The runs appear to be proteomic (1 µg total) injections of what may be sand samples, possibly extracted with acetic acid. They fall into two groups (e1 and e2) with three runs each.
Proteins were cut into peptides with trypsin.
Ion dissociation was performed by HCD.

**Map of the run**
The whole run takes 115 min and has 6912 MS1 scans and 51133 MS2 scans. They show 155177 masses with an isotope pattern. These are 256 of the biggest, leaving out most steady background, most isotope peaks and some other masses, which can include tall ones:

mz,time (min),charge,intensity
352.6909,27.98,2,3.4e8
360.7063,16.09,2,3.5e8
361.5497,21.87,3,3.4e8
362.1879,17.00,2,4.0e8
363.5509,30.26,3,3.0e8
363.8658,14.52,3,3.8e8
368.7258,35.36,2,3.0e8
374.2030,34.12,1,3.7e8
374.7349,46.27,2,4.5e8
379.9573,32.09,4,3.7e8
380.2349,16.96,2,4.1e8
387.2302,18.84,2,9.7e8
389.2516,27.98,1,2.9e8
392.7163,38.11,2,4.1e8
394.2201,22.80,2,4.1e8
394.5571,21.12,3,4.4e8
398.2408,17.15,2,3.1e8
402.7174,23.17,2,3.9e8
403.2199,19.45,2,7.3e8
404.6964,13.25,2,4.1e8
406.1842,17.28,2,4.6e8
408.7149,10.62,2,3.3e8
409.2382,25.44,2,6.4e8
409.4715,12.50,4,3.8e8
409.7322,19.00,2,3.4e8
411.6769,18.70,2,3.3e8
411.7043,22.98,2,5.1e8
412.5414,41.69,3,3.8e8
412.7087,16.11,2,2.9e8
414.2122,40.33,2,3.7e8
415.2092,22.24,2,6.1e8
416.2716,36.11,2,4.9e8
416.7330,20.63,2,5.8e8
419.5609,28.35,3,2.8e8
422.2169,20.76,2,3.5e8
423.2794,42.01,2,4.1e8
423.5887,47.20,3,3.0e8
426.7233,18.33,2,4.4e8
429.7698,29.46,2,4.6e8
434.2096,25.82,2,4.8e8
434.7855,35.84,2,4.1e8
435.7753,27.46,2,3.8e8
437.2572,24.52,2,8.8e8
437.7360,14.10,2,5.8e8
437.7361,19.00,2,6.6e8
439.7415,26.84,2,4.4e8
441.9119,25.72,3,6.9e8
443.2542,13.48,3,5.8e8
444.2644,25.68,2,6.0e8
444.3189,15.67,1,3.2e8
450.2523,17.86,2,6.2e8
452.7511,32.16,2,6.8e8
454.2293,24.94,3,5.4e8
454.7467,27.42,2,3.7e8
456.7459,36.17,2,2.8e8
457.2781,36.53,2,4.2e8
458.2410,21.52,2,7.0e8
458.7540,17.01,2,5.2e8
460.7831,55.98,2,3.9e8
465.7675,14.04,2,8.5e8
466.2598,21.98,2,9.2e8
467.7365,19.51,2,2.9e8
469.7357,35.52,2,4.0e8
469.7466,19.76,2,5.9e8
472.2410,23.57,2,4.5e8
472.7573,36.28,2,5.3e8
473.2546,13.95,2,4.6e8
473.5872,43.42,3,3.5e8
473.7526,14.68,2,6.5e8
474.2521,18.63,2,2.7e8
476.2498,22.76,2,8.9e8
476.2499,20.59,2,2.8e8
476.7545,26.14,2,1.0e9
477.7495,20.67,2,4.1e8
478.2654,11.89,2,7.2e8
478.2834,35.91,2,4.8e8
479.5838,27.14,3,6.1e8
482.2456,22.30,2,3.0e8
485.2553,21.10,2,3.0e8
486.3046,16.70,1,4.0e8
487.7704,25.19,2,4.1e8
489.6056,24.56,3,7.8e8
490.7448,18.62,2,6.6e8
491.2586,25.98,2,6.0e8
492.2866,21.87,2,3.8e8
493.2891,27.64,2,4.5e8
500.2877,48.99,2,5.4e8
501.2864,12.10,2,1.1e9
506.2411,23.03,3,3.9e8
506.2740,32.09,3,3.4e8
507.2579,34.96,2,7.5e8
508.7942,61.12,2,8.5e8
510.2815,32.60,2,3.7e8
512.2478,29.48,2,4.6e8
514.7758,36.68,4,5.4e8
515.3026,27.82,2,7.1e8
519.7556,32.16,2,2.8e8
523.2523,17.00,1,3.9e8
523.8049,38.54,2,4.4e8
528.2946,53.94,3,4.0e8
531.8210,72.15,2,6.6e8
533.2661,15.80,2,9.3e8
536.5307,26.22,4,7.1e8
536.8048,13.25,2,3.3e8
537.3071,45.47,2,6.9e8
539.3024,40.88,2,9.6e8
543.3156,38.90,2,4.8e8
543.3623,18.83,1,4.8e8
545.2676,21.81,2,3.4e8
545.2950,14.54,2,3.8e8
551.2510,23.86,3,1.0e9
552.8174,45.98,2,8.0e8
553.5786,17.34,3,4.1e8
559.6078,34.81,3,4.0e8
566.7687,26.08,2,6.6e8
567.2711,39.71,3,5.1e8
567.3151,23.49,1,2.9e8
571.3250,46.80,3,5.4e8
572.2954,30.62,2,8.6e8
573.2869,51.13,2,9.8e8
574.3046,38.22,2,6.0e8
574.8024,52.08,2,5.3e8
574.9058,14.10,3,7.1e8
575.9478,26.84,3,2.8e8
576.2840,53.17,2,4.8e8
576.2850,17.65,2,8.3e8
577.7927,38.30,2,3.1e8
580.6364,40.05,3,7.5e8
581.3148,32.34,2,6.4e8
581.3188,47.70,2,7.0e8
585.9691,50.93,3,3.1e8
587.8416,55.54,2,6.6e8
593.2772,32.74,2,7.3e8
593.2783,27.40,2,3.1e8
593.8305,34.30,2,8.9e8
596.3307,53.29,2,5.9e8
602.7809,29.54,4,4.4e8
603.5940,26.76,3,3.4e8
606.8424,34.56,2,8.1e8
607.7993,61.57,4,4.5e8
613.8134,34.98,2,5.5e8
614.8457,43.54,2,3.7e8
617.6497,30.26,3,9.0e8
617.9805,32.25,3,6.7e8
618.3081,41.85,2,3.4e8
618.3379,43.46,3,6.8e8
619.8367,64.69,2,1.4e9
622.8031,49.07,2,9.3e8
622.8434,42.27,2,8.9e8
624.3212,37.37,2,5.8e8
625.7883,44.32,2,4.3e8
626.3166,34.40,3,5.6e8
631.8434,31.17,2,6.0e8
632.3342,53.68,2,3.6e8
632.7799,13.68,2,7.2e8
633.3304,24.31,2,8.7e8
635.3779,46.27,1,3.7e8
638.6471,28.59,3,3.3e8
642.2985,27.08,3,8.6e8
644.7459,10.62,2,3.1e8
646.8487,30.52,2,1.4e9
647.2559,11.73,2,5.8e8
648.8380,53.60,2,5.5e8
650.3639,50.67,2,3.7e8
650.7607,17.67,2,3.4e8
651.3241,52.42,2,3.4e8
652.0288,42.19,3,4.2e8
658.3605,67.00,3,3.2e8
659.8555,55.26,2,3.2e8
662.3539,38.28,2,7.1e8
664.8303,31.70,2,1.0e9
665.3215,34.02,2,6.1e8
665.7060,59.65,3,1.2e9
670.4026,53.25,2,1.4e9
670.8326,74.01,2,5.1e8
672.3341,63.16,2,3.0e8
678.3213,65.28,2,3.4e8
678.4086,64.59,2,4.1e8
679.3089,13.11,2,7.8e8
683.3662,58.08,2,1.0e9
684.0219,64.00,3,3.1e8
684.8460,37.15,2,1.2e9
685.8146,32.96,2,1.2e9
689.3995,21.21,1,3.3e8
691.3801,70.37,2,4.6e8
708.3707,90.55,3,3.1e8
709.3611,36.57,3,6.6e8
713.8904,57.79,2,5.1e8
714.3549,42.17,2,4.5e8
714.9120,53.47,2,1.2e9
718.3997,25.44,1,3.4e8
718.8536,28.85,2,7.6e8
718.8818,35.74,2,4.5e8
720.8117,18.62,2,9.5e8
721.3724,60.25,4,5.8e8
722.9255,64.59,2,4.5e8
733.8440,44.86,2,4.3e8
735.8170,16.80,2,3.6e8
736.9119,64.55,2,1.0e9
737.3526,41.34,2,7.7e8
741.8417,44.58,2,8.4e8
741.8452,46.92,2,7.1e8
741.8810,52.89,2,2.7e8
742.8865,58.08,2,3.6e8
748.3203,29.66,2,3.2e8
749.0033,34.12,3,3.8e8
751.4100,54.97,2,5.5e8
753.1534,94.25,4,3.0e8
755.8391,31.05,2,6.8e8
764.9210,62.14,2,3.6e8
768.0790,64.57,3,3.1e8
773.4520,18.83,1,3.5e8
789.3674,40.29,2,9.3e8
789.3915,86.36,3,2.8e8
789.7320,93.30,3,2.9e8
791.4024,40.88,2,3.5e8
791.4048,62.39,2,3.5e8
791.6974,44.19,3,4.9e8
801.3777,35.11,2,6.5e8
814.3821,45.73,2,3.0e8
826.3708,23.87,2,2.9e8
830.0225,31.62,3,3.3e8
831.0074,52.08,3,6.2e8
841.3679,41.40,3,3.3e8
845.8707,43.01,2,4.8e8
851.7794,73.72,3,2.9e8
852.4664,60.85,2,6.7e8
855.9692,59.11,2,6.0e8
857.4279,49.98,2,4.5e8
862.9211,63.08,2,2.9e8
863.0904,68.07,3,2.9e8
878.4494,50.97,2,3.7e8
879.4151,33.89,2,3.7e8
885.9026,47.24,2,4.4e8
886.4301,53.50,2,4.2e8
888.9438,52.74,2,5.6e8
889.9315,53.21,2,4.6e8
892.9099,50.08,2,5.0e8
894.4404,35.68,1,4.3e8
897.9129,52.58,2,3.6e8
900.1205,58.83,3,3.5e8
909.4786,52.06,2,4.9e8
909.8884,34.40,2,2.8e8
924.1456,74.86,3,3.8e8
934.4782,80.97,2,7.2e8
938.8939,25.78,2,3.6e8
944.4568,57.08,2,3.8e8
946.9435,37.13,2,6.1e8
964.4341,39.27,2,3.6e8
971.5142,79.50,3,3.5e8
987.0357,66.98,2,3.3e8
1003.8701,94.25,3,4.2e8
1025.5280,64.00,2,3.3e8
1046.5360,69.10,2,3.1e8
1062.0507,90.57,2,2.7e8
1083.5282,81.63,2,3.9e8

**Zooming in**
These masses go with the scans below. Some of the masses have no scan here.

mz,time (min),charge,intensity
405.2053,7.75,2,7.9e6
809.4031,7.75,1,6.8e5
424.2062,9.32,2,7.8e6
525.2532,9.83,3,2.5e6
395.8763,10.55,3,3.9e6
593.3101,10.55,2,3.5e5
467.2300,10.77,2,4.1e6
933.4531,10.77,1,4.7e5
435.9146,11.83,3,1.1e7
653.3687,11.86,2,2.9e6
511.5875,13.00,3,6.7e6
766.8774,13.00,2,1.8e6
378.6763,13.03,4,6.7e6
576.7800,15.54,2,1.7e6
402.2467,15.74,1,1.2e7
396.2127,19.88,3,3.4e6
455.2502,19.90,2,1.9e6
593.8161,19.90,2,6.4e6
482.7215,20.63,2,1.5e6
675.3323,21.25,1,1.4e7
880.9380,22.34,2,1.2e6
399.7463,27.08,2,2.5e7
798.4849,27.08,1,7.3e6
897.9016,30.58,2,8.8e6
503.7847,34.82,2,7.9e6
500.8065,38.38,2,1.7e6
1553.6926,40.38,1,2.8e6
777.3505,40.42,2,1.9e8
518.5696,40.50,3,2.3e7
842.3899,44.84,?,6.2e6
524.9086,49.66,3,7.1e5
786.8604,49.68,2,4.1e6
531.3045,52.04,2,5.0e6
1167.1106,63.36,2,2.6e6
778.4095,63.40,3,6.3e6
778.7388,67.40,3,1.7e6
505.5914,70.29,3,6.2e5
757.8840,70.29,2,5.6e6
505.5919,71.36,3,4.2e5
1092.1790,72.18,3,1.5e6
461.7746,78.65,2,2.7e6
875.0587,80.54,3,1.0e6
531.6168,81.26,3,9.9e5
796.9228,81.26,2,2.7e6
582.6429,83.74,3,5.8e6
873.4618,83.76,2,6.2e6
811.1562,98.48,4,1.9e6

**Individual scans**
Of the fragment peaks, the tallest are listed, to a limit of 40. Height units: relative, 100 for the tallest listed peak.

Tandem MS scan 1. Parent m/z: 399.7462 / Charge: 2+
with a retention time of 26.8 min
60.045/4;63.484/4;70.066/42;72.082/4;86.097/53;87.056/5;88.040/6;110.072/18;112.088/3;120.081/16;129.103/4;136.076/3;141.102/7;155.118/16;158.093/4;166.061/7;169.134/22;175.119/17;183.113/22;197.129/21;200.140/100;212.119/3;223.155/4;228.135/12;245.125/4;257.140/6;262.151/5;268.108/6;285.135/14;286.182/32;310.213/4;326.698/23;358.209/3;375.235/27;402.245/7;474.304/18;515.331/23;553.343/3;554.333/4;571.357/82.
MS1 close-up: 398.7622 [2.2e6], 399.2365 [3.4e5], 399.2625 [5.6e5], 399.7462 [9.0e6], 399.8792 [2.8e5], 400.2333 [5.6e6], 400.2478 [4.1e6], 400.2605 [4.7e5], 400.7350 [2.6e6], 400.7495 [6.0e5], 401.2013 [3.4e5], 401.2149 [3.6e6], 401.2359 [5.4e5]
Fragment matches: 175.12: y1; 262.15: y2; 375.24: y3; 474.30: y4; 571.36: y5; 286.18: y5^2+; 228.14: b2; 158.09: y1-NH3; 245.13: y2-NH3; 358.21: y3-NH3; 553.34: y5-H2O; 554.33: y5-NH3; 87.06: a1; 200.14: a2; 169.13: internal PV-CO; 197.13: internal PV; 310.21: internal LPV; 60.05: immonium S; 70.07: immonium P; 72.08: immonium V; 86.10: immonium L/I; 112.09: immonium R-NH3
Likeliest peptide: NLPVISR (confidence 99%)

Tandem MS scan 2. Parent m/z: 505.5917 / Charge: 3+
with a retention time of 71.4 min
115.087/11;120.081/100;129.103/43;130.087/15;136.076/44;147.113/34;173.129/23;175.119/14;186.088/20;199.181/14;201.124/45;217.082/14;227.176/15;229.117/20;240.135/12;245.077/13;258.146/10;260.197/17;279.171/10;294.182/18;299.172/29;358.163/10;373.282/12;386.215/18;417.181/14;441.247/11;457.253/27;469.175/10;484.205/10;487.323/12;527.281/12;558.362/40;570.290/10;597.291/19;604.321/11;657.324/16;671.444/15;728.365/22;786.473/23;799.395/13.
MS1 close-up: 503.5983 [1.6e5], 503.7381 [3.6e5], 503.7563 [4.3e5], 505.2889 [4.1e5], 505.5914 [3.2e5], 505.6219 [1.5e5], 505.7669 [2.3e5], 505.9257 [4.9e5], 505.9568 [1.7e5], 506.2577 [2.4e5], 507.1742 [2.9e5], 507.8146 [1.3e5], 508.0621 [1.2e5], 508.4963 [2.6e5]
Fragment matches: 147.11: y1; 294.18: y2; 441.25: y3; 570.29: y4; 657.32: y5; 728.37: y6; 799.40: y7; 201.12: b2; 129.10: y1-H2O; 130.09: y1-NH3; 173.13: a2; 240.14: internal SIG-H2O; 258.15: internal SIG; 417.18: internal IGMD; 120.08: immonium F
Likeliest peptide: ISIGMDVAASEFFK (confidence 99%)

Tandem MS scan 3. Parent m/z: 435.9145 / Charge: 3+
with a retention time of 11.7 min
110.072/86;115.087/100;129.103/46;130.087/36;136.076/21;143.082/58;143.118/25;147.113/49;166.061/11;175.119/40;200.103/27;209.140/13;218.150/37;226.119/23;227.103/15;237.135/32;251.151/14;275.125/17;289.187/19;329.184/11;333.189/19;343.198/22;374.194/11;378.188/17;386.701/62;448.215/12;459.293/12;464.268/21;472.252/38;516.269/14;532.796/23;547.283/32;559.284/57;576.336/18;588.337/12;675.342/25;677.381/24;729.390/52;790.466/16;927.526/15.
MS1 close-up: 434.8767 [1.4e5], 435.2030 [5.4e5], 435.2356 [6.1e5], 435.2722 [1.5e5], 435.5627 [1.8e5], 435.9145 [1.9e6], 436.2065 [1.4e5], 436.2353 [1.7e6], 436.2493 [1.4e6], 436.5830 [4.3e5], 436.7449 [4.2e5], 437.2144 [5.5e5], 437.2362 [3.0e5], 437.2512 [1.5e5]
Fragment matches: 147.11: y1; 218.15: y2; 289.19: y3; 576.34: y6; 677.38: y7; 790.47: y8; 927.53: y9; 464.27: y9^2+; 532.80: y10^2+; 143.08: b2; 516.27: b5; 129.10: y1-H2O; 130.09: y1-NH3; 115.09: a2; 209.14: internal VH-CO; 237.14: internal VH; 251.15: internal HL; 275.13: internal HH; 343.20: internal SLAA; 374.19: internal VHH; 110.07: immonium H
Likeliest peptide: AAVHHLTSSLAAK (confidence 99%)

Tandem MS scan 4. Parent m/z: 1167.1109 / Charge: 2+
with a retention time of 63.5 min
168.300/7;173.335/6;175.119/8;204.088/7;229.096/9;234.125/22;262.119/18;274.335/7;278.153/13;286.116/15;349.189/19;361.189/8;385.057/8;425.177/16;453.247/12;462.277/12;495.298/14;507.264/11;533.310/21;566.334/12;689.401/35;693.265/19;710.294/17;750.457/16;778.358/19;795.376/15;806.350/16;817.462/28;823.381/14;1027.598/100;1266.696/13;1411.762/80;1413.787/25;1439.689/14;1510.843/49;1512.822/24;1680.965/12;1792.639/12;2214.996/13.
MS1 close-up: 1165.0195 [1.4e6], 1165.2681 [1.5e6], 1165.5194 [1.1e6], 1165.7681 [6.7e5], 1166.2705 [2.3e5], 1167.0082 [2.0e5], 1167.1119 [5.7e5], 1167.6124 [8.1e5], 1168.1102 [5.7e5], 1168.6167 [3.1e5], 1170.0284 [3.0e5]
Fragment matches: 278.15: y2; 349.19: y3; 462.28: y4; 533.31: y5; 689.40: y7; 817.46: y9; 1027.60: y11; 1411.76: y15; 1510.84: y16; 1680.97: y18; 262.12: b2; 425.18: b3; 710.29: b7; 823.38: b8; 1266.70: y13-NH3; 693.27: b7-NH3; 806.35: b8-NH3; 234.13: a2; 795.38: a8; 286.12: internal GGNG
Likeliest peptide: NFYGGNGIVGAQQPLGAGVALAMK (confidence 99%)

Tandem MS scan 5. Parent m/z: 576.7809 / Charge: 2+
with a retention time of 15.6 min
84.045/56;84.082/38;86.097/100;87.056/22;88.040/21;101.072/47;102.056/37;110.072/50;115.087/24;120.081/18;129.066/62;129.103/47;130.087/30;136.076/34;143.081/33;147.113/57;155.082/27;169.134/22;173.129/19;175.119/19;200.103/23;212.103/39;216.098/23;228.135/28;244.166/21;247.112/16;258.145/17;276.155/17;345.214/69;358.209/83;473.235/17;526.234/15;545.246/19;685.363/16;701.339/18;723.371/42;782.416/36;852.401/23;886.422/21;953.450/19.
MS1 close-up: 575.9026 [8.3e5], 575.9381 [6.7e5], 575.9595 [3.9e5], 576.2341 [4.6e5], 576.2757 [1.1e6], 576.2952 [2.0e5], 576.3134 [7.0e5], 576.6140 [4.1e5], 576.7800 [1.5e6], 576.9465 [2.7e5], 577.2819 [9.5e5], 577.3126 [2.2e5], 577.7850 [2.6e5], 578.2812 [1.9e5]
Fragment matches: 147.11: y1; 345.21: y3; 723.37: y7; 129.07: b2; 200.10: b3; 129.10: y1-H2O; 130.09: y1-NH3; 101.07: a2; 84.05: immonium E-H2O; 84.08: immonium K-NH3; 102.06: immonium E; 120.08: immonium F
Likeliest peptide: AGATESSGFPTK (confidence 99%)

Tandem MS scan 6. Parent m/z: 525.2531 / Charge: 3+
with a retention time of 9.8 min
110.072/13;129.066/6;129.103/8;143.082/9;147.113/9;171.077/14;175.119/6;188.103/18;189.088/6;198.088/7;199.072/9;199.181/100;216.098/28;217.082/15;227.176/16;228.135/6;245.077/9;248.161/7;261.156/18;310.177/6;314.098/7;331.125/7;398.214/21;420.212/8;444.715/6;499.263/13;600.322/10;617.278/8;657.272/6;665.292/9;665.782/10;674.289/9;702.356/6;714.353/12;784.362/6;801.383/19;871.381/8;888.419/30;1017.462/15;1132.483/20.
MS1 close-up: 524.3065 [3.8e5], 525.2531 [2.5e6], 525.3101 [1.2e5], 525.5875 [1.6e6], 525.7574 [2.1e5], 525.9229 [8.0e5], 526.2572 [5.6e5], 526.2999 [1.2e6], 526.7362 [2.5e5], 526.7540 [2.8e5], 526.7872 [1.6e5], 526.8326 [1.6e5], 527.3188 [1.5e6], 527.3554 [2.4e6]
Fragment matches: 147.11: y1; 261.16: y2; 398.21: y3; 499.26: y4; 714.35: y6; 801.38: y7; 888.42: y8; 444.72: y8^2+; 1017.46: y9; 1132.48: y10; 617.28: y11^2+; 674.29: y12^2+; 227.18: b2; 129.10: y1-H2O; 784.36: y7-NH3; 871.38: y8-NH3; 665.29: y12-H2O^2+; 665.78: y12-NH3^2+; 199.18: a2; 188.10: internal NT-CO; 189.09: internal TD-CO; 198.09: internal NT-H2O; 199.07: internal TD-H2O; 216.10: internal NT; 217.08: internal TD; 228.14: internal IN; 245.08: internal DE; 331.13: internal NTD; 110.07: immonium H
Likeliest peptide: LINTDESSNTTHNK (confidence 99%)

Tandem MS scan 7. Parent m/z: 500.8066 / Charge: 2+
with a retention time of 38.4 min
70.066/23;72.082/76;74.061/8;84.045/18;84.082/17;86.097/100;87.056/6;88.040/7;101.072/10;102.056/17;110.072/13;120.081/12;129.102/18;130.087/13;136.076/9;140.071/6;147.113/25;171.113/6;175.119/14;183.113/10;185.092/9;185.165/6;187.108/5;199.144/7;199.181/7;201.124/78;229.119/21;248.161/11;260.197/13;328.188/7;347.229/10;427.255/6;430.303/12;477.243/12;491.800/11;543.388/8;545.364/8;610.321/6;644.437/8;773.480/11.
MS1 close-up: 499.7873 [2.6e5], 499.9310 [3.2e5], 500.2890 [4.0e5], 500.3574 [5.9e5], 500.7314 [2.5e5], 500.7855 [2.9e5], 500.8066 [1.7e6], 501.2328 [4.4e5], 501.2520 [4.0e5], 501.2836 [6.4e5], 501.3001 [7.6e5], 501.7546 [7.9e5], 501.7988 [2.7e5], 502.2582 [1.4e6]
Fragment matches: 147.11: y1; 260.20: y2; 430.30: y4; 543.39: y5; 129.10: y1-H2O; 130.09: y1-NH3; 610.32: b6-H2O; 101.07: a1; 491.80: p-H2O^2+; 171.11: internal IG; 201.12: internal EV-CO; 229.12: internal EV; 72.08: immonium V; 74.06: immonium T; 84.05: immonium E-H2O; 84.08: immonium K-NH3; 86.10: immonium L/I; 102.06: immonium E
Likeliest peptide: QTEVIGILK (confidence 98%)

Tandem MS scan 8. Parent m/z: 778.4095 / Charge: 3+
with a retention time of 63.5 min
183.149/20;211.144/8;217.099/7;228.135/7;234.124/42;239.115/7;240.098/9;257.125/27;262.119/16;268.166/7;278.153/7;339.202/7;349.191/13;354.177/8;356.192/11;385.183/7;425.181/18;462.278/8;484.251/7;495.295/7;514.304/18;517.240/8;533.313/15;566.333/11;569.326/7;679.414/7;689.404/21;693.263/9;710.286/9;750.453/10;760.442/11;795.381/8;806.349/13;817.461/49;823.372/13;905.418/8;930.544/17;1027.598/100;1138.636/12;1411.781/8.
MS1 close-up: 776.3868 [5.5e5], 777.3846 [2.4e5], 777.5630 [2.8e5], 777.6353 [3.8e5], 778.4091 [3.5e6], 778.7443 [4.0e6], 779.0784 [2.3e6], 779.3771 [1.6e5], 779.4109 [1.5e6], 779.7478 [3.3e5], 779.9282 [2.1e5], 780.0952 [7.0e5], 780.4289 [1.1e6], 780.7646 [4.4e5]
The same neutral mass as scan 4, in a different charge state and at about the same time. The peaks in common include that scan's y2, y3, y4, y5, y7, y9, y11 and y15.
Fragment matches: 278.15: y2; 349.19: y3; 462.28: y4; 533.31: y5; 689.40: y7; 760.44: y8; 817.46: y9; 930.54: y10; 1027.60: y11; 514.30: y11^2+; 1411.78: y15; 262.12: b2; 425.18: b3; 710.29: b7; 823.37: b8; 1138.64: y12-NH3; 693.26: b7-NH3; 806.35: b8-NH3; 905.42: b9-NH3; 234.12: a2; 795.38: a8; 183.15: internal PL-CO; 211.14: internal PL; 228.14: internal VGA; 257.13: internal QQ; 268.17: internal PLG; 339.20: internal QPL; 354.18: internal QQP; 356.19: internal VGAQ; 385.18: internal GAQQ; 495.30: internal PLGAGV
Likeliest peptide: NFYGGNGIVGAQQPLGAGVALAMK (confidence 99%)

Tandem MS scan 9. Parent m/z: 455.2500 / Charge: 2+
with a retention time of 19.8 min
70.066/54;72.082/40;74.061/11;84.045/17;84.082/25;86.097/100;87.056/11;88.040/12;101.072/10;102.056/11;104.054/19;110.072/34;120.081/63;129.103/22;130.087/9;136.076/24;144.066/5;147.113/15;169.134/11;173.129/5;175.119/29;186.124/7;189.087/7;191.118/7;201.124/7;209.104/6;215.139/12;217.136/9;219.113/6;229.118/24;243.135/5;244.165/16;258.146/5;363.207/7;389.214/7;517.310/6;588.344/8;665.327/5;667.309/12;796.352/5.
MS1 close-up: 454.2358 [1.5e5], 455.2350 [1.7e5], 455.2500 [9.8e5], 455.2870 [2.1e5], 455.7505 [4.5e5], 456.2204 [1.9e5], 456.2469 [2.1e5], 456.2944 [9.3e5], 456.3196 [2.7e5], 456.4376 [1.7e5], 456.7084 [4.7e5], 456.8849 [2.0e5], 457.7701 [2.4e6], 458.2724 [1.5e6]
Fragment matches: 175.12: y1; 517.31: y5; 588.34: y6; 363.21: y7^2+; 70.07: immonium P; 74.06: immonium T; 86.10: immonium L/I; 110.07: immonium H
Likeliest peptide: PSHAITGAR (confidence 80%) or something unlisted (confidence 20%)

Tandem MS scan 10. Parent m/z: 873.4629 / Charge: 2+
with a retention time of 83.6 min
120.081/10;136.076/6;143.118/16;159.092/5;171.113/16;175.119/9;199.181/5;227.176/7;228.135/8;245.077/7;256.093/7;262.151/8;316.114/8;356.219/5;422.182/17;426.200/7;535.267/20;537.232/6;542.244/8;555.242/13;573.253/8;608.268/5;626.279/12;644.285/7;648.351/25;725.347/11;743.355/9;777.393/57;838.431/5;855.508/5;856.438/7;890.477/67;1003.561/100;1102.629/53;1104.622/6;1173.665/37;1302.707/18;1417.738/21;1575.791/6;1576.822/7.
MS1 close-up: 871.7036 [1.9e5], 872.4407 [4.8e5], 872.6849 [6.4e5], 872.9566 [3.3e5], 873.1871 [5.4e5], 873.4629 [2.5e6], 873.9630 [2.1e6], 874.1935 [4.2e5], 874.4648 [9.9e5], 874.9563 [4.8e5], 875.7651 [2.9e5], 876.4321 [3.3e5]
Fragment matches: 175.12: y1; 262.15: y2; 422.18: y3; 535.27: y4; 648.35: y5; 777.39: y6; 890.48: y7; 1003.56: y8; 1102.63: y9; 1173.67: y10; 1302.71: y11; 1417.74: y12; 171.11: b2; 228.14: b3; 573.25: b6; 644.29: b7; 743.36: b8; 856.44: b9; 426.20: b5-H2O; 555.24: b6-H2O; 626.28: b7-H2O; 725.35: b8-H2O; 838.43: b9-H2O; 143.12: a2; 199.18: internal LI-CO; 227.18: internal LI; 245.08: internal DE; 316.11: internal DEA; 356.22: internal LIE
Likeliest peptide: GLGTDEAVLIEILC[Carbamidomethyl]SR (confidence 99%)

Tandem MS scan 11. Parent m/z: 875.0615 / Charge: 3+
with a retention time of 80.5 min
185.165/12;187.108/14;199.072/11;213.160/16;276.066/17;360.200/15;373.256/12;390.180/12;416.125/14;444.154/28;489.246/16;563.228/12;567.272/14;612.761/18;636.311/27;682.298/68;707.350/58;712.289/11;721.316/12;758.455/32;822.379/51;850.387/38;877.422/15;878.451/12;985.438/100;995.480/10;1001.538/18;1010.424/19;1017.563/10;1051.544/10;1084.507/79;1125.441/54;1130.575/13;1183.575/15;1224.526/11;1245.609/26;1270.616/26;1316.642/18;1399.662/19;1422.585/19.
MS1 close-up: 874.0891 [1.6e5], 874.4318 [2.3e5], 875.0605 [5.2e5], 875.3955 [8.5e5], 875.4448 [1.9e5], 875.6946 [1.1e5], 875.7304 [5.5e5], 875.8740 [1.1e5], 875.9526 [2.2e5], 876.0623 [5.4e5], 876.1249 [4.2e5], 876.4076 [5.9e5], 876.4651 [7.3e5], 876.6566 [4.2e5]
Fragment matches: 360.20: y3; 489.25: y4; 636.31: y5; 707.35: y6; 822.38: y7; 985.44: y8; 1084.51: y9; 1183.58: y10; 1270.62: y11; 1399.66: y12; 567.27: b5; 682.30: b6; 390.18: b7^2+; 850.39: b8; 1010.42: b9; 1125.44: b10; 563.23: b10^2+; 1224.53: b11; 612.76: b11^2+; 1422.59: b13-H2O; 187.11: internal SV; 276.07: internal C[Carbamidomethyl]D; 444.15: internal DPAC[Carbamidomethyl]
Likeliest peptide: HVGC[Carbamidomethyl]IDPAC[Carbamidomethyl]DVESVVYDAFENAR (confidence 99%)

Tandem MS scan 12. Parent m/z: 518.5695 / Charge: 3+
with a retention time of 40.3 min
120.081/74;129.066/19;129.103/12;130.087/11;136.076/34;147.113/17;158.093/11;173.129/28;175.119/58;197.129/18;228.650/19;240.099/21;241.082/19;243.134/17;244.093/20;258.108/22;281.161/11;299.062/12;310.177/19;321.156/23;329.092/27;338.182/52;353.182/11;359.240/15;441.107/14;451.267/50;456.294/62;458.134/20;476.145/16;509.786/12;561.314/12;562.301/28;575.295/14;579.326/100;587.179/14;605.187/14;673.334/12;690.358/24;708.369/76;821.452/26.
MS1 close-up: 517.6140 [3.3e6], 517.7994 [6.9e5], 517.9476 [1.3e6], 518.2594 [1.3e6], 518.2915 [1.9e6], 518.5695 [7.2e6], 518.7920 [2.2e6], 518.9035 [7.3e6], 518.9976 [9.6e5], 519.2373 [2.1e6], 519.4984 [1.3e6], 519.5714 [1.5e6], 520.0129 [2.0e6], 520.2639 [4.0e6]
Fragment matches: 175.12: y1; 338.18: y2; 451.27: y3; 579.33: y4; 708.37: y5; 821.45: y6; 476.15: b4; 605.19: b5; 158.09: y1-NH3; 321.16: y2-NH3; 561.31: y4-H2O; 562.30: y4-NH3; 690.36: y5-H2O; 329.09: b3-H2O; 458.13: b4-H2O; 587.18: b5-H2O; 240.10: internal EQ-H2O; 243.13: internal LE; 244.09: internal NE; 258.11: internal EQ; 136.08: immonium Y
Likeliest peptide: ECNEEQLEQIYR (confidence 99%)

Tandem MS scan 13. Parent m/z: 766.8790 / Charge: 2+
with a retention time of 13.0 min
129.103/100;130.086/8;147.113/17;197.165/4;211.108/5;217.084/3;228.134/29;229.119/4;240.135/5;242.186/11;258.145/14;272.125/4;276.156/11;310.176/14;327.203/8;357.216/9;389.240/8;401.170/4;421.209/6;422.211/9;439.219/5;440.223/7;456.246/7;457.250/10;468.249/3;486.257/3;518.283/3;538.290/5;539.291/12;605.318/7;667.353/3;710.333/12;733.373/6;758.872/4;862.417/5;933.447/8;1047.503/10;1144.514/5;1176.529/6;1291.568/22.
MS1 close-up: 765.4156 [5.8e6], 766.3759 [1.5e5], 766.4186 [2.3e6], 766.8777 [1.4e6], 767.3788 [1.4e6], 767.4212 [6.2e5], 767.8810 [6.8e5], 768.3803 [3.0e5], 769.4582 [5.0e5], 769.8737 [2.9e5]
Fragment matches: 147.11: y1; 276.16: y2; 389.24: y3; 518.28: y4; 605.32: y5; 733.37: y6; 862.42: y7; 933.45: y8; 1047.50: y9; 1176.53: y10; 1291.57: y11; 710.33: y12^2+; 242.19: b2; 357.22: b3; 486.26: b4; 1144.51: b10; 129.10: y1-H2O; 130.09: y1-NH3; 258.15: y2-H2O; 468.25: b4-H2O; 217.08: internal SE
Likeliest peptide: LKDENAEQSEIEK (confidence 99%)

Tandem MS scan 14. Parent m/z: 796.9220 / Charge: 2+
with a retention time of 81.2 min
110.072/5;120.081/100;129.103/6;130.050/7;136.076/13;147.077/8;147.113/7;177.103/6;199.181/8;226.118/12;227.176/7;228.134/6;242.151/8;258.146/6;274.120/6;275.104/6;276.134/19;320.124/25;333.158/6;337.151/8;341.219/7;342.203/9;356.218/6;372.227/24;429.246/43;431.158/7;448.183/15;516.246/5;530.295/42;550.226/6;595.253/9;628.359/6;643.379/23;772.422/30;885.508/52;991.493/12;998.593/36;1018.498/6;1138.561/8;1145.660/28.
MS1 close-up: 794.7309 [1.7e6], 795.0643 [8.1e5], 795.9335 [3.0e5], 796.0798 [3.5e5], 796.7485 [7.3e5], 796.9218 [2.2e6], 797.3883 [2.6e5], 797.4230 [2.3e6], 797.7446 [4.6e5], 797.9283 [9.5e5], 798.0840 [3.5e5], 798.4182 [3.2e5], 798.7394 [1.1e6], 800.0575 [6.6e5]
Fragment matches: 147.11: y1; 372.23: y3; 429.25: y4; 530.30: y5; 643.38: y6; 772.42: y7; 885.51: y8; 998.59: y9; 1145.66: y10; 320.12: b3; 448.18: b4; 595.25: b5; 129.10: y1-H2O; 258.15: y2-NH3; 628.36: y11-H2O^2+; 431.16: b4-NH3; 199.18: internal LL-CO; 226.12: internal PQ; 227.18: internal LL; 276.13: internal FQ; 333.16: internal GFQ; 356.22: internal LLE; 120.08: immonium F
Likeliest peptide: DGFQFLLEITGPQK (confidence 99%)

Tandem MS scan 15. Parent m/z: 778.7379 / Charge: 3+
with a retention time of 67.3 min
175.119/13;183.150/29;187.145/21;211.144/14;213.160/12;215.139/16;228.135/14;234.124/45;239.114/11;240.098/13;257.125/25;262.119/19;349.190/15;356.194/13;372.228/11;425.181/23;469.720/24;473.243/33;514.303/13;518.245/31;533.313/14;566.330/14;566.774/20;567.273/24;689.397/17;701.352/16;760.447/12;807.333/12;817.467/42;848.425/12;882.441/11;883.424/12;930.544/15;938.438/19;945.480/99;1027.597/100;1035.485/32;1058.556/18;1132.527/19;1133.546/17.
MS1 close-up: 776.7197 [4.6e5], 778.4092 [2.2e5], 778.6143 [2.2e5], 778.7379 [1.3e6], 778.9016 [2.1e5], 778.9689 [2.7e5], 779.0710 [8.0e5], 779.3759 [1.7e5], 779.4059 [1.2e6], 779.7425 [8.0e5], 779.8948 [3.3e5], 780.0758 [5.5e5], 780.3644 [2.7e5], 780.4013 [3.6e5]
Relative to scan 4, this peptide measures about 0.98 Da heavier. Shared peaks include that scan's b2, b3, y3, y5, y7, y9 and y11.
Fragment matches: 349.19: y3; 533.31: y5; 689.40: y7; 760.45: y8; 817.47: y9; 930.54: y10; 1027.60: y11; 514.30: y11^2+; 262.12: b2; 425.18: b3; 807.33: b8-NH3; 234.12: a2; 228.14: internal VGA; 257.13: internal GAQ; 356.19: internal VGAQ
Likeliest peptide: NFYGGN[Deamidated]GIVGAQQPLGAGVALAMK (confidence 80%) or something unlisted (confidence 20%)

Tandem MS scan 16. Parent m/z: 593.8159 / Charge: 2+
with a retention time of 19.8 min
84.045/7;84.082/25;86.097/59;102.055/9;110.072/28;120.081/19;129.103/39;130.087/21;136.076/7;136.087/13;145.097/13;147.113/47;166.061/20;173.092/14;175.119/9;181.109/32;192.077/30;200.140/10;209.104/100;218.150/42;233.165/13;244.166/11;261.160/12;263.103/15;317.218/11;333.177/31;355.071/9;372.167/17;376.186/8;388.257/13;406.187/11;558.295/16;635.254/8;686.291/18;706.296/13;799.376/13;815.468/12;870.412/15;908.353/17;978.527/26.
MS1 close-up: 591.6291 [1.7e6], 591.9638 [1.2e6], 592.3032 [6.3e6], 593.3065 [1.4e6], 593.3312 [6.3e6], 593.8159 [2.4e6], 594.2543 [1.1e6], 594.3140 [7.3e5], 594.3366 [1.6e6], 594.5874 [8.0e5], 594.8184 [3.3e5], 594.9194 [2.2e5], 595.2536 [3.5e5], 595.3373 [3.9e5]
Fragment matches: 147.11: y1; 218.15: y2; 317.22: y3; 388.26: y4; 815.47: y8; 978.53: y9; 558.30: y10^2+; 209.10: b2; 372.17: b3; 686.29: b6; 799.38: b7; 870.41: b8; 129.10: y1-H2O; 130.09: y1-NH3; 200.14: y2-H2O; 181.11: a2; 84.05: immonium E-H2O; 84.08: immonium K-NH3; 86.10: immonium L/I; 102.06: immonium E; 110.07: immonium H; 136.08: immonium Y
Likeliest peptide: AHYENALAVAK (confidence 99%)

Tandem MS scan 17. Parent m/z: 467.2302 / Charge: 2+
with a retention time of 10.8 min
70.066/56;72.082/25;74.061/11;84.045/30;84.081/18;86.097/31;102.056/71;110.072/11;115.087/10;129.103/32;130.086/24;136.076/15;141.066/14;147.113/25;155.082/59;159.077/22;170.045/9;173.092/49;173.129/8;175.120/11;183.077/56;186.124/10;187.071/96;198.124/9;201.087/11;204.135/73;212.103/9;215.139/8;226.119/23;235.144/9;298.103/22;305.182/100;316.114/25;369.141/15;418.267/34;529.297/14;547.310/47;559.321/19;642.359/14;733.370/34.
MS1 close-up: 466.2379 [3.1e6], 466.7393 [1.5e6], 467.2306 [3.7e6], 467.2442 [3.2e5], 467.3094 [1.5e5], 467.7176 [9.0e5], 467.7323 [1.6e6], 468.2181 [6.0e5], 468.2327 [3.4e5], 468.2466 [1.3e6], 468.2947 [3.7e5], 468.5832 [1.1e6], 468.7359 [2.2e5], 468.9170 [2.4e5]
Fragment matches: 147.11: y1; 204.14: y2; 305.18: y3; 418.27: y4; 547.31: y5; 733.37: y7; 201.09: b2; 129.10: y1-H2O; 130.09: y1-NH3; 186.12: y2-H2O; 529.30: y5-H2O; 183.08: b2-H2O; 369.14: b4-H2O; 102.06: a1; 173.09: a2; 141.07: internal TG-H2O; 159.08: internal TG; 187.07: internal GE; 215.14: internal IT; 298.10: internal GEE-H2O; 316.11: internal GEE; 74.06: immonium T; 84.05: immonium E-H2O; 84.08: immonium K-NH3; 86.10: immonium L/I
Likeliest peptide: EAGEEITGK (confidence 99%)

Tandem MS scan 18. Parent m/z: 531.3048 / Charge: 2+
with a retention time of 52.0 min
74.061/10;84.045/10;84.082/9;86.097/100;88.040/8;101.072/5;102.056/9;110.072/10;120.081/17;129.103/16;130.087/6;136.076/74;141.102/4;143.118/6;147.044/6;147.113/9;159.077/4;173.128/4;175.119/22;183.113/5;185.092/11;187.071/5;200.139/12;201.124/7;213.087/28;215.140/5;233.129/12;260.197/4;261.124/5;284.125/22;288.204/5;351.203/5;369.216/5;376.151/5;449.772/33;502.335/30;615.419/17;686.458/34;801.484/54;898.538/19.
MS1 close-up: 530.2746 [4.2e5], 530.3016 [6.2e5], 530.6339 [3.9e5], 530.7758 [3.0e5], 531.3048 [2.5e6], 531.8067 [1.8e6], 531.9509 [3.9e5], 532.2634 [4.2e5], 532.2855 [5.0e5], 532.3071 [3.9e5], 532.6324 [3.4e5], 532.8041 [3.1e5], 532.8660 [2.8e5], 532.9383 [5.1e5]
Fragment matches: 175.12: y1; 288.20: y2; 502.34: y4; 615.42: y5; 686.46: y6; 801.48: y7; 898.54: y8; 449.77: y8^2+; 261.12: b2; 376.15: b3; 233.13: a2; 159.08: internal DA-CO; 185.09: internal PD-CO; 187.07: internal DA; 213.09: internal PD; 215.14: internal IT; 284.13: internal PDA; 74.06: immonium T; 86.10: immonium L/I; 88.04: immonium D; 136.08: immonium Y
Likeliest peptide: YPDAITLLR (confidence 99%)

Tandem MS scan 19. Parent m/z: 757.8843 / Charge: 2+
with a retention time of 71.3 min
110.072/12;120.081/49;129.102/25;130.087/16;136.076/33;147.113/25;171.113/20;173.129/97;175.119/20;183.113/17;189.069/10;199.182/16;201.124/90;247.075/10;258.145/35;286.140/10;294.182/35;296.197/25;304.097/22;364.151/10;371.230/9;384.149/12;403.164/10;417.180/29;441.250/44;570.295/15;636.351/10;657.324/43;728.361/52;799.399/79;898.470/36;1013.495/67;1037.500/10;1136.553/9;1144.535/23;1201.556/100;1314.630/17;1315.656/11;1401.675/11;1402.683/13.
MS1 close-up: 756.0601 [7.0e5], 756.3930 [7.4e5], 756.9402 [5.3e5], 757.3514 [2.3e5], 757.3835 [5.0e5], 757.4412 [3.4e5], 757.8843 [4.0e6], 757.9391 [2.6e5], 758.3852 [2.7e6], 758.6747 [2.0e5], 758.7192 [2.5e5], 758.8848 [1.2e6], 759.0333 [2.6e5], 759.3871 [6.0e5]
Same neutral mass as scan 2, in a different charge state and at about the same time. Recurring here: scan 2's b2, y1, y2, y3, y4, y5, y6 and y7.
Fragment matches: 147.11: y1; 294.18: y2; 441.25: y3; 570.30: y4; 657.32: y5; 728.36: y6; 799.40: y7; 898.47: y8; 1013.50: y9; 1144.54: y10; 1201.56: y11; 1314.63: y12; 1401.68: y13; 201.12: b2; 371.23: b4; 129.10: y1-H2O; 130.09: y1-NH3; 183.11: b2-H2O; 296.20: b3-H2O; 173.13: a2; 171.11: internal IG; 189.07: internal GM; 247.08: internal MD; 258.15: internal SIG; 286.14: internal DVA; 304.10: internal GMD; 364.15: internal SEF; 403.16: internal GMDV; 417.18: internal IGMD; 120.08: immonium F; 1402.68: y13 iso1
Likeliest peptide: ISIGMDVAASEFFK (confidence 99%)

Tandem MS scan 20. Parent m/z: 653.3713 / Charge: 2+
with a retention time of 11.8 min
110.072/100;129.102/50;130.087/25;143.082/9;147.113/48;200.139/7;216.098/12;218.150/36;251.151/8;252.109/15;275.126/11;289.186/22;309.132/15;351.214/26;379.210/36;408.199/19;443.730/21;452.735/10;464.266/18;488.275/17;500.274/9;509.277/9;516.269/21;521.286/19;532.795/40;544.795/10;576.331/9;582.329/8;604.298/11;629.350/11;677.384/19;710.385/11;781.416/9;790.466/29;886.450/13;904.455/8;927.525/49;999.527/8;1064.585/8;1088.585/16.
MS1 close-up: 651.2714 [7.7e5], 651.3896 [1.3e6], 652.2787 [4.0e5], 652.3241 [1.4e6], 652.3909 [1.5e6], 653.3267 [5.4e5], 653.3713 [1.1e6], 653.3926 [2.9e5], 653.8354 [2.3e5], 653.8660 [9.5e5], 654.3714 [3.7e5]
Same neutral mass as scan 3, in a different charge state and at about the same time. The peaks in common include that scan's y2, y3, y6, y7, y8, y9, y9^2+ and y10^2+.
Fragment matches: 147.11: y1; 218.15: y2; 289.19: y3; 576.33: y6; 677.38: y7; 790.47: y8; 927.53: y9; 464.27: y9^2+; 1064.59: y10; 532.80: y10^2+; 582.33: y11^2+; 143.08: b2; 379.21: b4; 516.27: b5; 629.35: b6; 904.46: b9; 452.74: b9^2+; 509.28: b10^2+; 1088.59: b11; 544.80: b11^2+; 129.10: y1-H2O; 130.09: y1-NH3; 200.14: y2-H2O; 886.45: b9-H2O; 443.73: b9-H2O^2+; 999.53: b10-H2O; 500.27: b10-H2O^2+; 351.21: a4; 488.28: a5; 251.15: internal HL; 275.13: internal HH; 110.07: immonium H
Likeliest peptide: AAVHHLTSSLAAK (confidence 99%)

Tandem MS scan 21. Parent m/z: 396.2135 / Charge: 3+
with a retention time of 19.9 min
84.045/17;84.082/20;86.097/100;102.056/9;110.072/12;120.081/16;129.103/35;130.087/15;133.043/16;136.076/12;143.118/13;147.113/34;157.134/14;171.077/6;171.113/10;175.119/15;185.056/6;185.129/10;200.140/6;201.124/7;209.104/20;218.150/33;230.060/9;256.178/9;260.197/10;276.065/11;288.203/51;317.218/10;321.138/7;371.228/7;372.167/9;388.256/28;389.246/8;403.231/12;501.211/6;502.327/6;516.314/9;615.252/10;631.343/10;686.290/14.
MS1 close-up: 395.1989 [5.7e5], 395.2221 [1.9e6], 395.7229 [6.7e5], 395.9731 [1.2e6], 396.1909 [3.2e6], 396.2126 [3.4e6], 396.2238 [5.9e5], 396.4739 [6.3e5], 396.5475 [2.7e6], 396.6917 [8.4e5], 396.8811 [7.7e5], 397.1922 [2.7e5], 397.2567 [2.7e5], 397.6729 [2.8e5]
The same neutral mass as scan 16, in a different charge state and at about the same time. Shared peaks include scan 16's b2, b3, b6, y1, y2, y3 and y4.
Fragment matches: 147.11: y1; 218.15: y2; 317.22: y3; 388.26: y4; 209.10: b2; 372.17: b3; 501.21: b4; 615.25: b5; 686.29: b6; 129.10: y1-H2O; 130.09: y1-NH3; 200.14: y2-H2O; 201.12: y2-NH3; 371.23: y4-NH3; 143.12: internal AV-CO; 157.13: internal AL-CO; 171.11: internal AV; 185.13: internal AL; 84.05: immonium E-H2O; 84.08: immonium K-NH3; 86.10: immonium L/I; 102.06: immonium E; 110.07: immonium H; 136.08: immonium Y
Likeliest peptide: AHYENALAVAK (confidence 99%)

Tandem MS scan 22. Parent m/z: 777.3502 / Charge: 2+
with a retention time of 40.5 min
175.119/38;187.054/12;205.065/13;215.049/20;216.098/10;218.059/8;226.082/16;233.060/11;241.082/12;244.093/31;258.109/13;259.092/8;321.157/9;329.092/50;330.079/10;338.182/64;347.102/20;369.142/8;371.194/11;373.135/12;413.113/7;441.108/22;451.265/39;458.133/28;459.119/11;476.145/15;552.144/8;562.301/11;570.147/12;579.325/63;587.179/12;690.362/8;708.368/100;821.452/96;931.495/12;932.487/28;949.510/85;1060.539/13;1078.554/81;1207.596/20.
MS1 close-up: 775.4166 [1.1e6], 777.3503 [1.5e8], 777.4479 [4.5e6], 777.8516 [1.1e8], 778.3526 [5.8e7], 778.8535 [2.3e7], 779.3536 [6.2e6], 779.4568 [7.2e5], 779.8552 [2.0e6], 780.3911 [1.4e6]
The same neutral mass as scan 12, in a different charge state and at about the same time. Shared peaks include that scan's b4, y1, y2, y3, y4, y5 and y6.
Fragment matches: 175.12: y1; 338.18: y2; 451.27: y3; 579.33: y4; 708.37: y5; 821.45: y6; 949.51: y7; 1078.55: y8; 1207.60: y9; 233.06: b2; 347.10: b3; 476.15: b4; 321.16: y2-NH3; 562.30: y4-NH3; 690.36: y5-H2O; 931.50: y7-H2O; 932.49: y7-NH3; 1060.54: y8-H2O; 215.05: b2-H2O; 329.09: b3-H2O; 330.08: b3-NH3; 458.13: b4-H2O; 459.12: b4-NH3; 587.18: b5-H2O; 205.07: a2; 216.10: internal NE-CO; 218.06: internal CN; 226.08: internal NE-H2O; 241.08: internal EE-H2O; 244.09: internal NE; 258.11: internal EQ; 259.09: internal EE; 371.19: internal EQL; 373.14: internal NEE
Likeliest peptide: ECNEEQLEQIYR (confidence 99%)

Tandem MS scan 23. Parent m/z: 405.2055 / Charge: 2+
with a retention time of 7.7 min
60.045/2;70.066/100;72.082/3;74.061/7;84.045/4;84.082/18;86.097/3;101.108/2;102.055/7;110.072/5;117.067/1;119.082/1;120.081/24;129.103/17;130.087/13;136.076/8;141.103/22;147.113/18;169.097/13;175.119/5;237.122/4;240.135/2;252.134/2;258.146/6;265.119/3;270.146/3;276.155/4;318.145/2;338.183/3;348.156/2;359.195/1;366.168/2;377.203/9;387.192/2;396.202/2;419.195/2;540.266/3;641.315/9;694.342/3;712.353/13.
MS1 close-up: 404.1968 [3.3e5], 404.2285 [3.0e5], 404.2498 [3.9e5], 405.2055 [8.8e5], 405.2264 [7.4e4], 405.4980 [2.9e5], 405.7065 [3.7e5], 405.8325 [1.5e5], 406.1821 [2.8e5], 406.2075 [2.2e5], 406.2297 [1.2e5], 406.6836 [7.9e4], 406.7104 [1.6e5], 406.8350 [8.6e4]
Fragment matches: 147.11: y1; 276.16: y2; 377.20: y3; 540.27: y4; 641.32: y5; 712.35: y6; 169.10: b2; 270.15: b3; 129.10: y1-H2O; 130.09: y1-NH3; 258.15: y2-H2O; 359.20: y3-H2O; 694.34: y6-H2O; 252.13: b3-H2O; 141.10: a2; 396.20: p-H2O^2+; 237.12: internal TY-CO; 265.12: internal TY; 348.16: internal TYT-H2O; 366.17: internal TYT; 70.07: immonium P; 74.06: immonium T; 84.05: immonium E-H2O; 84.08: immonium K-NH3; 101.11: immonium K; 102.06: immonium E; 136.08: immonium Y
Likeliest peptide: PATYTEK (confidence 99%)

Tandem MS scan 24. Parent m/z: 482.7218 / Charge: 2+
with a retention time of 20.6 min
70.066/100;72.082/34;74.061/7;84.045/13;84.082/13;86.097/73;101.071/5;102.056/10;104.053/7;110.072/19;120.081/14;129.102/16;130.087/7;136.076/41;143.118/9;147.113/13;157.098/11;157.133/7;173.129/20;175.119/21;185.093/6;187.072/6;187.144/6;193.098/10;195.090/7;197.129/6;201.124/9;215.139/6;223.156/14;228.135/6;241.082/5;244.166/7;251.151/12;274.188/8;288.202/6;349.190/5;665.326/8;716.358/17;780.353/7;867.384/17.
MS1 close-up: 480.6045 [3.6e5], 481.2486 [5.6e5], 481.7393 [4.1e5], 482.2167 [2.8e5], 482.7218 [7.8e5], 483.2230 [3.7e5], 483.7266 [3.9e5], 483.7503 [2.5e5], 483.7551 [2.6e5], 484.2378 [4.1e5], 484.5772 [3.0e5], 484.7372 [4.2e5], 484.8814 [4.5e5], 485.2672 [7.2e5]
Fragment matches: 175.12: y1; 274.19: y2; 665.33: y5; 780.35: y6; 867.38: y7; 185.09: b2; 157.10: a2; 70.07: immonium P; 72.08: immonium V; 84.05: immonium E-H2O; 102.06: immonium E; 120.08: immonium F
Likeliest peptide: PSDFDEVR (confidence 85%) or something unlisted (confidence 15%)

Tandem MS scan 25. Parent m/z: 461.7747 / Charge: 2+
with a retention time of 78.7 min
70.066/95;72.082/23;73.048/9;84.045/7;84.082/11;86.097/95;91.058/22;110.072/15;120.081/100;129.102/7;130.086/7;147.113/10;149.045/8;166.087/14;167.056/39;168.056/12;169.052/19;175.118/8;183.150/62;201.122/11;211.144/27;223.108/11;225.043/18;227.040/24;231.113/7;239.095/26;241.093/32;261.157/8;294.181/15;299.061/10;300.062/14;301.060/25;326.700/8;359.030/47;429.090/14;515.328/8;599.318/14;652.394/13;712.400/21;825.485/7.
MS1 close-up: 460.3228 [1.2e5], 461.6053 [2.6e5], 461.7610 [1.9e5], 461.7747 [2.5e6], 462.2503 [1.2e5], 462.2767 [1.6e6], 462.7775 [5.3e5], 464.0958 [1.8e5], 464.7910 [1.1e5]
Fragment matches: 147.11: y1; 294.18: y2; 599.32: y5; 712.40: y6; 825.49: y7; 211.14: b2; 129.10: y1-H2O; 130.09: y1-NH3; 183.15: a2; 70.07: immonium P; 84.08: immonium K-NH3; 86.10: immonium L/I; 120.08: immonium F
Likeliest peptide: PILTGFFK (confidence 85%) or something unlisted (confidence 15%)

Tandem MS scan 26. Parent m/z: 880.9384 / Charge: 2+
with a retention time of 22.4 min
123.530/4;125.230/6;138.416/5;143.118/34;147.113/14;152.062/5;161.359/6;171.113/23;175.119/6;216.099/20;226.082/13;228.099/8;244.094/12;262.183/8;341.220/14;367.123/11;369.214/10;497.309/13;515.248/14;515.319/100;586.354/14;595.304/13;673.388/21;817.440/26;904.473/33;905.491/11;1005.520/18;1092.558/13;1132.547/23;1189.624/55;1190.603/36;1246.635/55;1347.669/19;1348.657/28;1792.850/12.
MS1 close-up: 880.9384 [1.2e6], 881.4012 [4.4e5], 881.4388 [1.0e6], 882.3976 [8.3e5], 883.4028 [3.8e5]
Fragment matches: 147.11: y1; 515.32: y5; 586.35: y6; 673.39: y7; 817.44: y9; 904.47: y10; 1005.52: y11; 1092.56: y12; 1189.62: y13; 595.30: y13^2+; 1246.64: y14; 1347.67: y15; 171.11: b2; 515.25: b5; 497.31: y5-H2O; 143.12: a2; 216.10: internal NT; 226.08: internal EN-H2O; 244.09: internal EN; 369.21: internal PGTI
Likeliest peptide: GIENTGPSTSGSSAPGTIK (confidence 99%)

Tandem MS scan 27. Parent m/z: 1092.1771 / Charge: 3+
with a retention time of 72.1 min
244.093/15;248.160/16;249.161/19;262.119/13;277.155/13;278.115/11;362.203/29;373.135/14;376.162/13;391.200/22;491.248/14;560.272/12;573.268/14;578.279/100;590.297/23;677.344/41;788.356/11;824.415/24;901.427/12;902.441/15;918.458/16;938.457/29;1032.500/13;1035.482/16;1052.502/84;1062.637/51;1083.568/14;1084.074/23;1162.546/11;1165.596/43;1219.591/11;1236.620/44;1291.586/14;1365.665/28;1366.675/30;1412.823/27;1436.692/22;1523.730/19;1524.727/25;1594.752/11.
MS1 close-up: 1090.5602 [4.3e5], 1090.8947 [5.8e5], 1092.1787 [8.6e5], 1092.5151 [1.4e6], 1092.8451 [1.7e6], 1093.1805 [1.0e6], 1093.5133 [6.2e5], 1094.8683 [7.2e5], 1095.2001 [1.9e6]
Fragment matches: 248.16: y2; 362.20: y3; 491.25: y4; 578.28: y5; 677.34: y6; 824.42: y7; 938.46: y8; 1052.50: y9; 1165.60: y10; 1236.62: y11; 1365.67: y12; 1436.69: y13; 1523.73: y14; 1594.75: y15; 277.16: b2; 391.20: b3; 590.30: b6; 918.46: b9; 1032.50: b10; 560.27: y5-H2O; 1035.48: y9-NH3; 1219.59: y11-NH3; 573.27: b6-NH3; 788.36: b8-NH3; 1162.55: b11-NH3; 1291.59: b12-NH3; 249.16: a2; 244.09: internal DQ; 262.12: internal NF; 278.12: internal YN; 373.14: internal EDQ; 376.16: internal NNF; 1366.68: y12 iso1; 1524.73: y14 iso1
Likeliest peptide: LYNAGASQLNFEDQEASAEAINNFVSENTK (confidence 99%)

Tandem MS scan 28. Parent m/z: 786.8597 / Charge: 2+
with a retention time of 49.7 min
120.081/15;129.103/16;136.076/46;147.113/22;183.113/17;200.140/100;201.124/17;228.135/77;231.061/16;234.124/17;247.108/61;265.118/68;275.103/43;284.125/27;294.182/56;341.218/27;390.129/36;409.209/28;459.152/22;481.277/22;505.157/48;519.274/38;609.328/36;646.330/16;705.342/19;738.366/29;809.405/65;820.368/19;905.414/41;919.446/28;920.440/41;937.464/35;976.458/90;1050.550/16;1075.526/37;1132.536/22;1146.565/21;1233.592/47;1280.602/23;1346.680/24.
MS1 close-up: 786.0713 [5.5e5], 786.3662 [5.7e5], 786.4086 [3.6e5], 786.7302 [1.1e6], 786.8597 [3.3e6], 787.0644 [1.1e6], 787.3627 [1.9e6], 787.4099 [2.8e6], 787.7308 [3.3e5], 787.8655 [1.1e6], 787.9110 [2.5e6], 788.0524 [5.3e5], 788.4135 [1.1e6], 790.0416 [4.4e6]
Fragment matches: 147.11: y1; 294.18: y2; 409.21: y3; 609.33: y5; 738.37: y6; 809.41: y7; 937.46: y8; 1050.55: y9; 1280.60: y11; 129.10: y1-H2O; 919.45: y8-H2O; 920.44: y8-NH3; 275.10: b2-H2O; 390.13: b3-H2O; 505.16: b4-H2O; 265.12: a2; 183.11: internal SL-H2O; 201.12: internal SL; 231.06: internal DD; 120.08: immonium F; 136.08: immonium Y
Likeliest peptide: EYDDLQAESLDFK (confidence 99%)
Probable co-eluting peptide: NILSAVGVDADAETAK [z=2] - 228.14: b2; 341.22: b3; 519.27: y5; 705.34: y7; 820.37: y8; 976.46: y10; 1075.53: y11; 1146.57: y12; 1233.59: y13; 1346.68: y14

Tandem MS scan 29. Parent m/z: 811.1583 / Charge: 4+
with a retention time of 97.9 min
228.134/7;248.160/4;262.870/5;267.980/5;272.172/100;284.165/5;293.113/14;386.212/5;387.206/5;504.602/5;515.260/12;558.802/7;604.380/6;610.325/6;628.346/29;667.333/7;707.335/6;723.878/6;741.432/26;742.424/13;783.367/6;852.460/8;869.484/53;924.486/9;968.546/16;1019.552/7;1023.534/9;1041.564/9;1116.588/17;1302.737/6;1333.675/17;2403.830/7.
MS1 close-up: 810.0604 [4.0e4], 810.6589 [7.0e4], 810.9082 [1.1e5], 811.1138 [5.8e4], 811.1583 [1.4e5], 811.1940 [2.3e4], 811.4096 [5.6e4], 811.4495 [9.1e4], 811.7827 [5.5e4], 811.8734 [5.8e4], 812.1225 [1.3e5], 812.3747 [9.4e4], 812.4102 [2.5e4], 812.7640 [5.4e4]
Fragment matches: -
Likeliest peptide: no peptide assigned

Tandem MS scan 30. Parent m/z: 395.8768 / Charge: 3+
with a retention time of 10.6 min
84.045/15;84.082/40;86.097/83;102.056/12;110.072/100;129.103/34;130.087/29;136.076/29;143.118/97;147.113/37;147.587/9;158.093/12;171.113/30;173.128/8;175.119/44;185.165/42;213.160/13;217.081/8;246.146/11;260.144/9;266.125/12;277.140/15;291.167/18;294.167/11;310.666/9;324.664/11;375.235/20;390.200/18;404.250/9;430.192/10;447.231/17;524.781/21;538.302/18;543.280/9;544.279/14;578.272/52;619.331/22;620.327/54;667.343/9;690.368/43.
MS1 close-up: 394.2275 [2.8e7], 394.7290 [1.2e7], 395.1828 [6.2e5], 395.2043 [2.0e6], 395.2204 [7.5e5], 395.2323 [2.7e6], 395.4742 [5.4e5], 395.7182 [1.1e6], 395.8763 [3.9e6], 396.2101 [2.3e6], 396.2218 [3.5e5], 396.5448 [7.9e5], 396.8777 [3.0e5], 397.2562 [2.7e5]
Fragment matches: 175.12: y1; 375.24: y3; 538.30: y4; 667.34: y5; 524.78: y8^2+; 294.17: b2; 147.59: b2^2+; 260.14: b4^2+; 324.66: b5^2+; 158.09: y1-NH3; 277.14: b2-NH3; 390.20: p-NH3^3+; 84.05: immonium E-H2O; 86.10: immonium L/I; 102.06: immonium E; 110.07: immonium H; 136.08: immonium Y
Likeliest peptide: HRPQEYSIR (confidence 99%)

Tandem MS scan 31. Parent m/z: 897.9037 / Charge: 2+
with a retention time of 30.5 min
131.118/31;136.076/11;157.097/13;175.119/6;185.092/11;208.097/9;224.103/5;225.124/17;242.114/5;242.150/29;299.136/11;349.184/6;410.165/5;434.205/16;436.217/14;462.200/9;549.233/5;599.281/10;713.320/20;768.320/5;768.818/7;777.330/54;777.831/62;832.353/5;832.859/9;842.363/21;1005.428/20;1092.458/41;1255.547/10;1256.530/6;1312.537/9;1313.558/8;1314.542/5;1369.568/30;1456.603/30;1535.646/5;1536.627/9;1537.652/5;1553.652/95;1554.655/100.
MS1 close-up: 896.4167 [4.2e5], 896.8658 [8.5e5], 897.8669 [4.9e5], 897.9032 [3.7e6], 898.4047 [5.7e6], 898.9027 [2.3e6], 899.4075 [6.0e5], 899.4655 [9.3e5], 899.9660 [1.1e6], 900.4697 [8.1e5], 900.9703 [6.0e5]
Fragment matches: 175.12: y1; 349.18: y3; 436.22: y4; 599.28: y5; 713.32: y6; 842.36: y7; 1005.43: y8; 1092.46: y9; 1312.54: y11; 1369.57: y12; 1456.60: y13; 1553.65: y14; 777.33: y14^2+; 242.15: b2; 1535.65: y14-H2O; 1536.63: y14-NH3; 768.32: y14-H2O^2+; 768.82: y14-NH3^2+; 832.35: y15-H2O^2+; 225.12: b2-NH3; 157.10: internal PS-CO; 185.09: internal PS; 224.10: internal PSG-H2O; 242.11: internal PSG; 299.14: internal PSGG; 462.20: internal PSGGY; 549.23: internal PSGGYS; 136.08: immonium Y; 777.83: y14^2+ iso1; 832.86: y15-H2O^2+ iso1; 1554.66: y14 iso1
Likeliest peptide: LQPSGGYSYENYSSSR (confidence 99%)

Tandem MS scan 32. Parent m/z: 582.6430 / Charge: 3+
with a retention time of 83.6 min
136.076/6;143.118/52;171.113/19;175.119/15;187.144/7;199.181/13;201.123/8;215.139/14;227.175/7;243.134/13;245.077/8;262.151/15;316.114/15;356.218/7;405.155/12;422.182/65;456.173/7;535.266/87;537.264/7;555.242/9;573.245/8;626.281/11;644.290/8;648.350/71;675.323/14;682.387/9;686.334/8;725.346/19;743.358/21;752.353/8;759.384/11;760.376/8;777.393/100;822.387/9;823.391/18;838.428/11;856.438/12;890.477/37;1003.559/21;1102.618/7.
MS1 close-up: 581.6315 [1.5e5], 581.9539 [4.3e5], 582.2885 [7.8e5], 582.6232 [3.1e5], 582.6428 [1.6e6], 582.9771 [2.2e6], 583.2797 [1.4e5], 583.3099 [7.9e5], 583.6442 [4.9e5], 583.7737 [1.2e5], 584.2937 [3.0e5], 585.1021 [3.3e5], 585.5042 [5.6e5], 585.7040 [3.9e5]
Same neutral mass as scan 10, in a different charge state and at about the same time. Recurring here: scan 10's y1, y2, y3, y4, y5, y6, y7 and y8.
Fragment matches: 175.12: y1; 262.15: y2; 422.18: y3; 535.27: y4; 648.35: y5; 777.39: y6; 890.48: y7; 1003.56: y8; 171.11: b2; 644.29: b7; 743.36: b8; 856.44: b9; 405.16: y3-NH3; 759.38: y6-H2O; 555.24: b6-H2O; 626.28: b7-H2O; 725.35: b8-H2O; 838.43: b9-H2O; 143.12: a2; 199.18: internal LI-CO; 215.14: internal IE-CO; 227.18: internal LI; 243.13: internal IE; 245.08: internal DE; 316.11: internal DEA; 356.22: internal LIE
Likeliest peptide: GLGTDEAVLIEILC[Carbamidomethyl]SR (confidence 99%)
Probable co-eluting peptide: DLHASLDAVFGGNWNK [z=3] - 675.32: y6; 752.35: b7; 822.39: y7; 823.39: b8

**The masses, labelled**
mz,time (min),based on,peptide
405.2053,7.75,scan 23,PATYTEK
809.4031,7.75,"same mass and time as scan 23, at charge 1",PATYTEK
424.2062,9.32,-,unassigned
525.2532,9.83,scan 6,LINTDESSNTTHNK
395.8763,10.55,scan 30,HRPQEYSIR
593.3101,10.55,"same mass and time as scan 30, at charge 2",HRPQEYSIR
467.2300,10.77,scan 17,EAGEEITGK
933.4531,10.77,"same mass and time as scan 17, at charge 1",EAGEEITGK
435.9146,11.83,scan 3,AAVHHLTSSLAAK
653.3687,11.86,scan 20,AAVHHLTSSLAAK
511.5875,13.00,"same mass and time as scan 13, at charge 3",LKDENAEQSEIEK
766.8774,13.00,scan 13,LKDENAEQSEIEK
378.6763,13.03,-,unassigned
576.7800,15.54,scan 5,AGATESSGFPTK
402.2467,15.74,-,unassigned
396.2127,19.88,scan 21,AHYENALAVAK
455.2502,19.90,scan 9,PSHAITGAR (uncertain)
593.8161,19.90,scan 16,AHYENALAVAK
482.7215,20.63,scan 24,PSDFDEVR
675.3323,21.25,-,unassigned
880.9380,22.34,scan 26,GIENTGPSTSGSSAPGTIK
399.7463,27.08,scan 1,NLPVISR
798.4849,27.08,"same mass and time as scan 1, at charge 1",NLPVISR
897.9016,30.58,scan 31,LQPSGGYSYENYSSSR
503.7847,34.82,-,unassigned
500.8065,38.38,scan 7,QTEVIGILK
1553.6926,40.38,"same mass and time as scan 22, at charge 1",ECNEEQLEQIYR
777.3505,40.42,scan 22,ECNEEQLEQIYR
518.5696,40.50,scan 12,ECNEEQLEQIYR
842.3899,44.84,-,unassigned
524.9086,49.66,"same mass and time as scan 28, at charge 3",EYDDLQAESLDFK
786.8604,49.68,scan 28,EYDDLQAESLDFK
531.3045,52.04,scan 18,YPDAITLLR
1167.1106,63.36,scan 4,NFYGGNGIVGAQQPLGAGVALAMK
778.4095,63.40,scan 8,NFYGGNGIVGAQQPLGAGVALAMK
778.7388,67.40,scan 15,NFYGGN[Deamidated]GIVGAQQPLGAGVALAMK (uncertain)
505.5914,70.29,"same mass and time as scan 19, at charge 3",ISIGMDVAASEFFK
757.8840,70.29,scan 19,ISIGMDVAASEFFK
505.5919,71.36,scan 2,ISIGMDVAASEFFK
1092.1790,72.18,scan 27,LYNAGASQLNFEDQEASAEAINNFVSENTK
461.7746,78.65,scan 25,PILTGFFK
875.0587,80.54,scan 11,HVGC[Carbamidomethyl]IDPAC[Carbamidomethyl]DVESVVYDAFENAR
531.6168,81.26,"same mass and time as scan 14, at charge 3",DGFQFLLEITGPQK
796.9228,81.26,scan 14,DGFQFLLEITGPQK
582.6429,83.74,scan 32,GLGTDEAVLIEILC[Carbamidomethyl]SR
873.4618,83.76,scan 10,GLGTDEAVLIEILC[Carbamidomethyl]SR
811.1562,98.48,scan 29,unassigned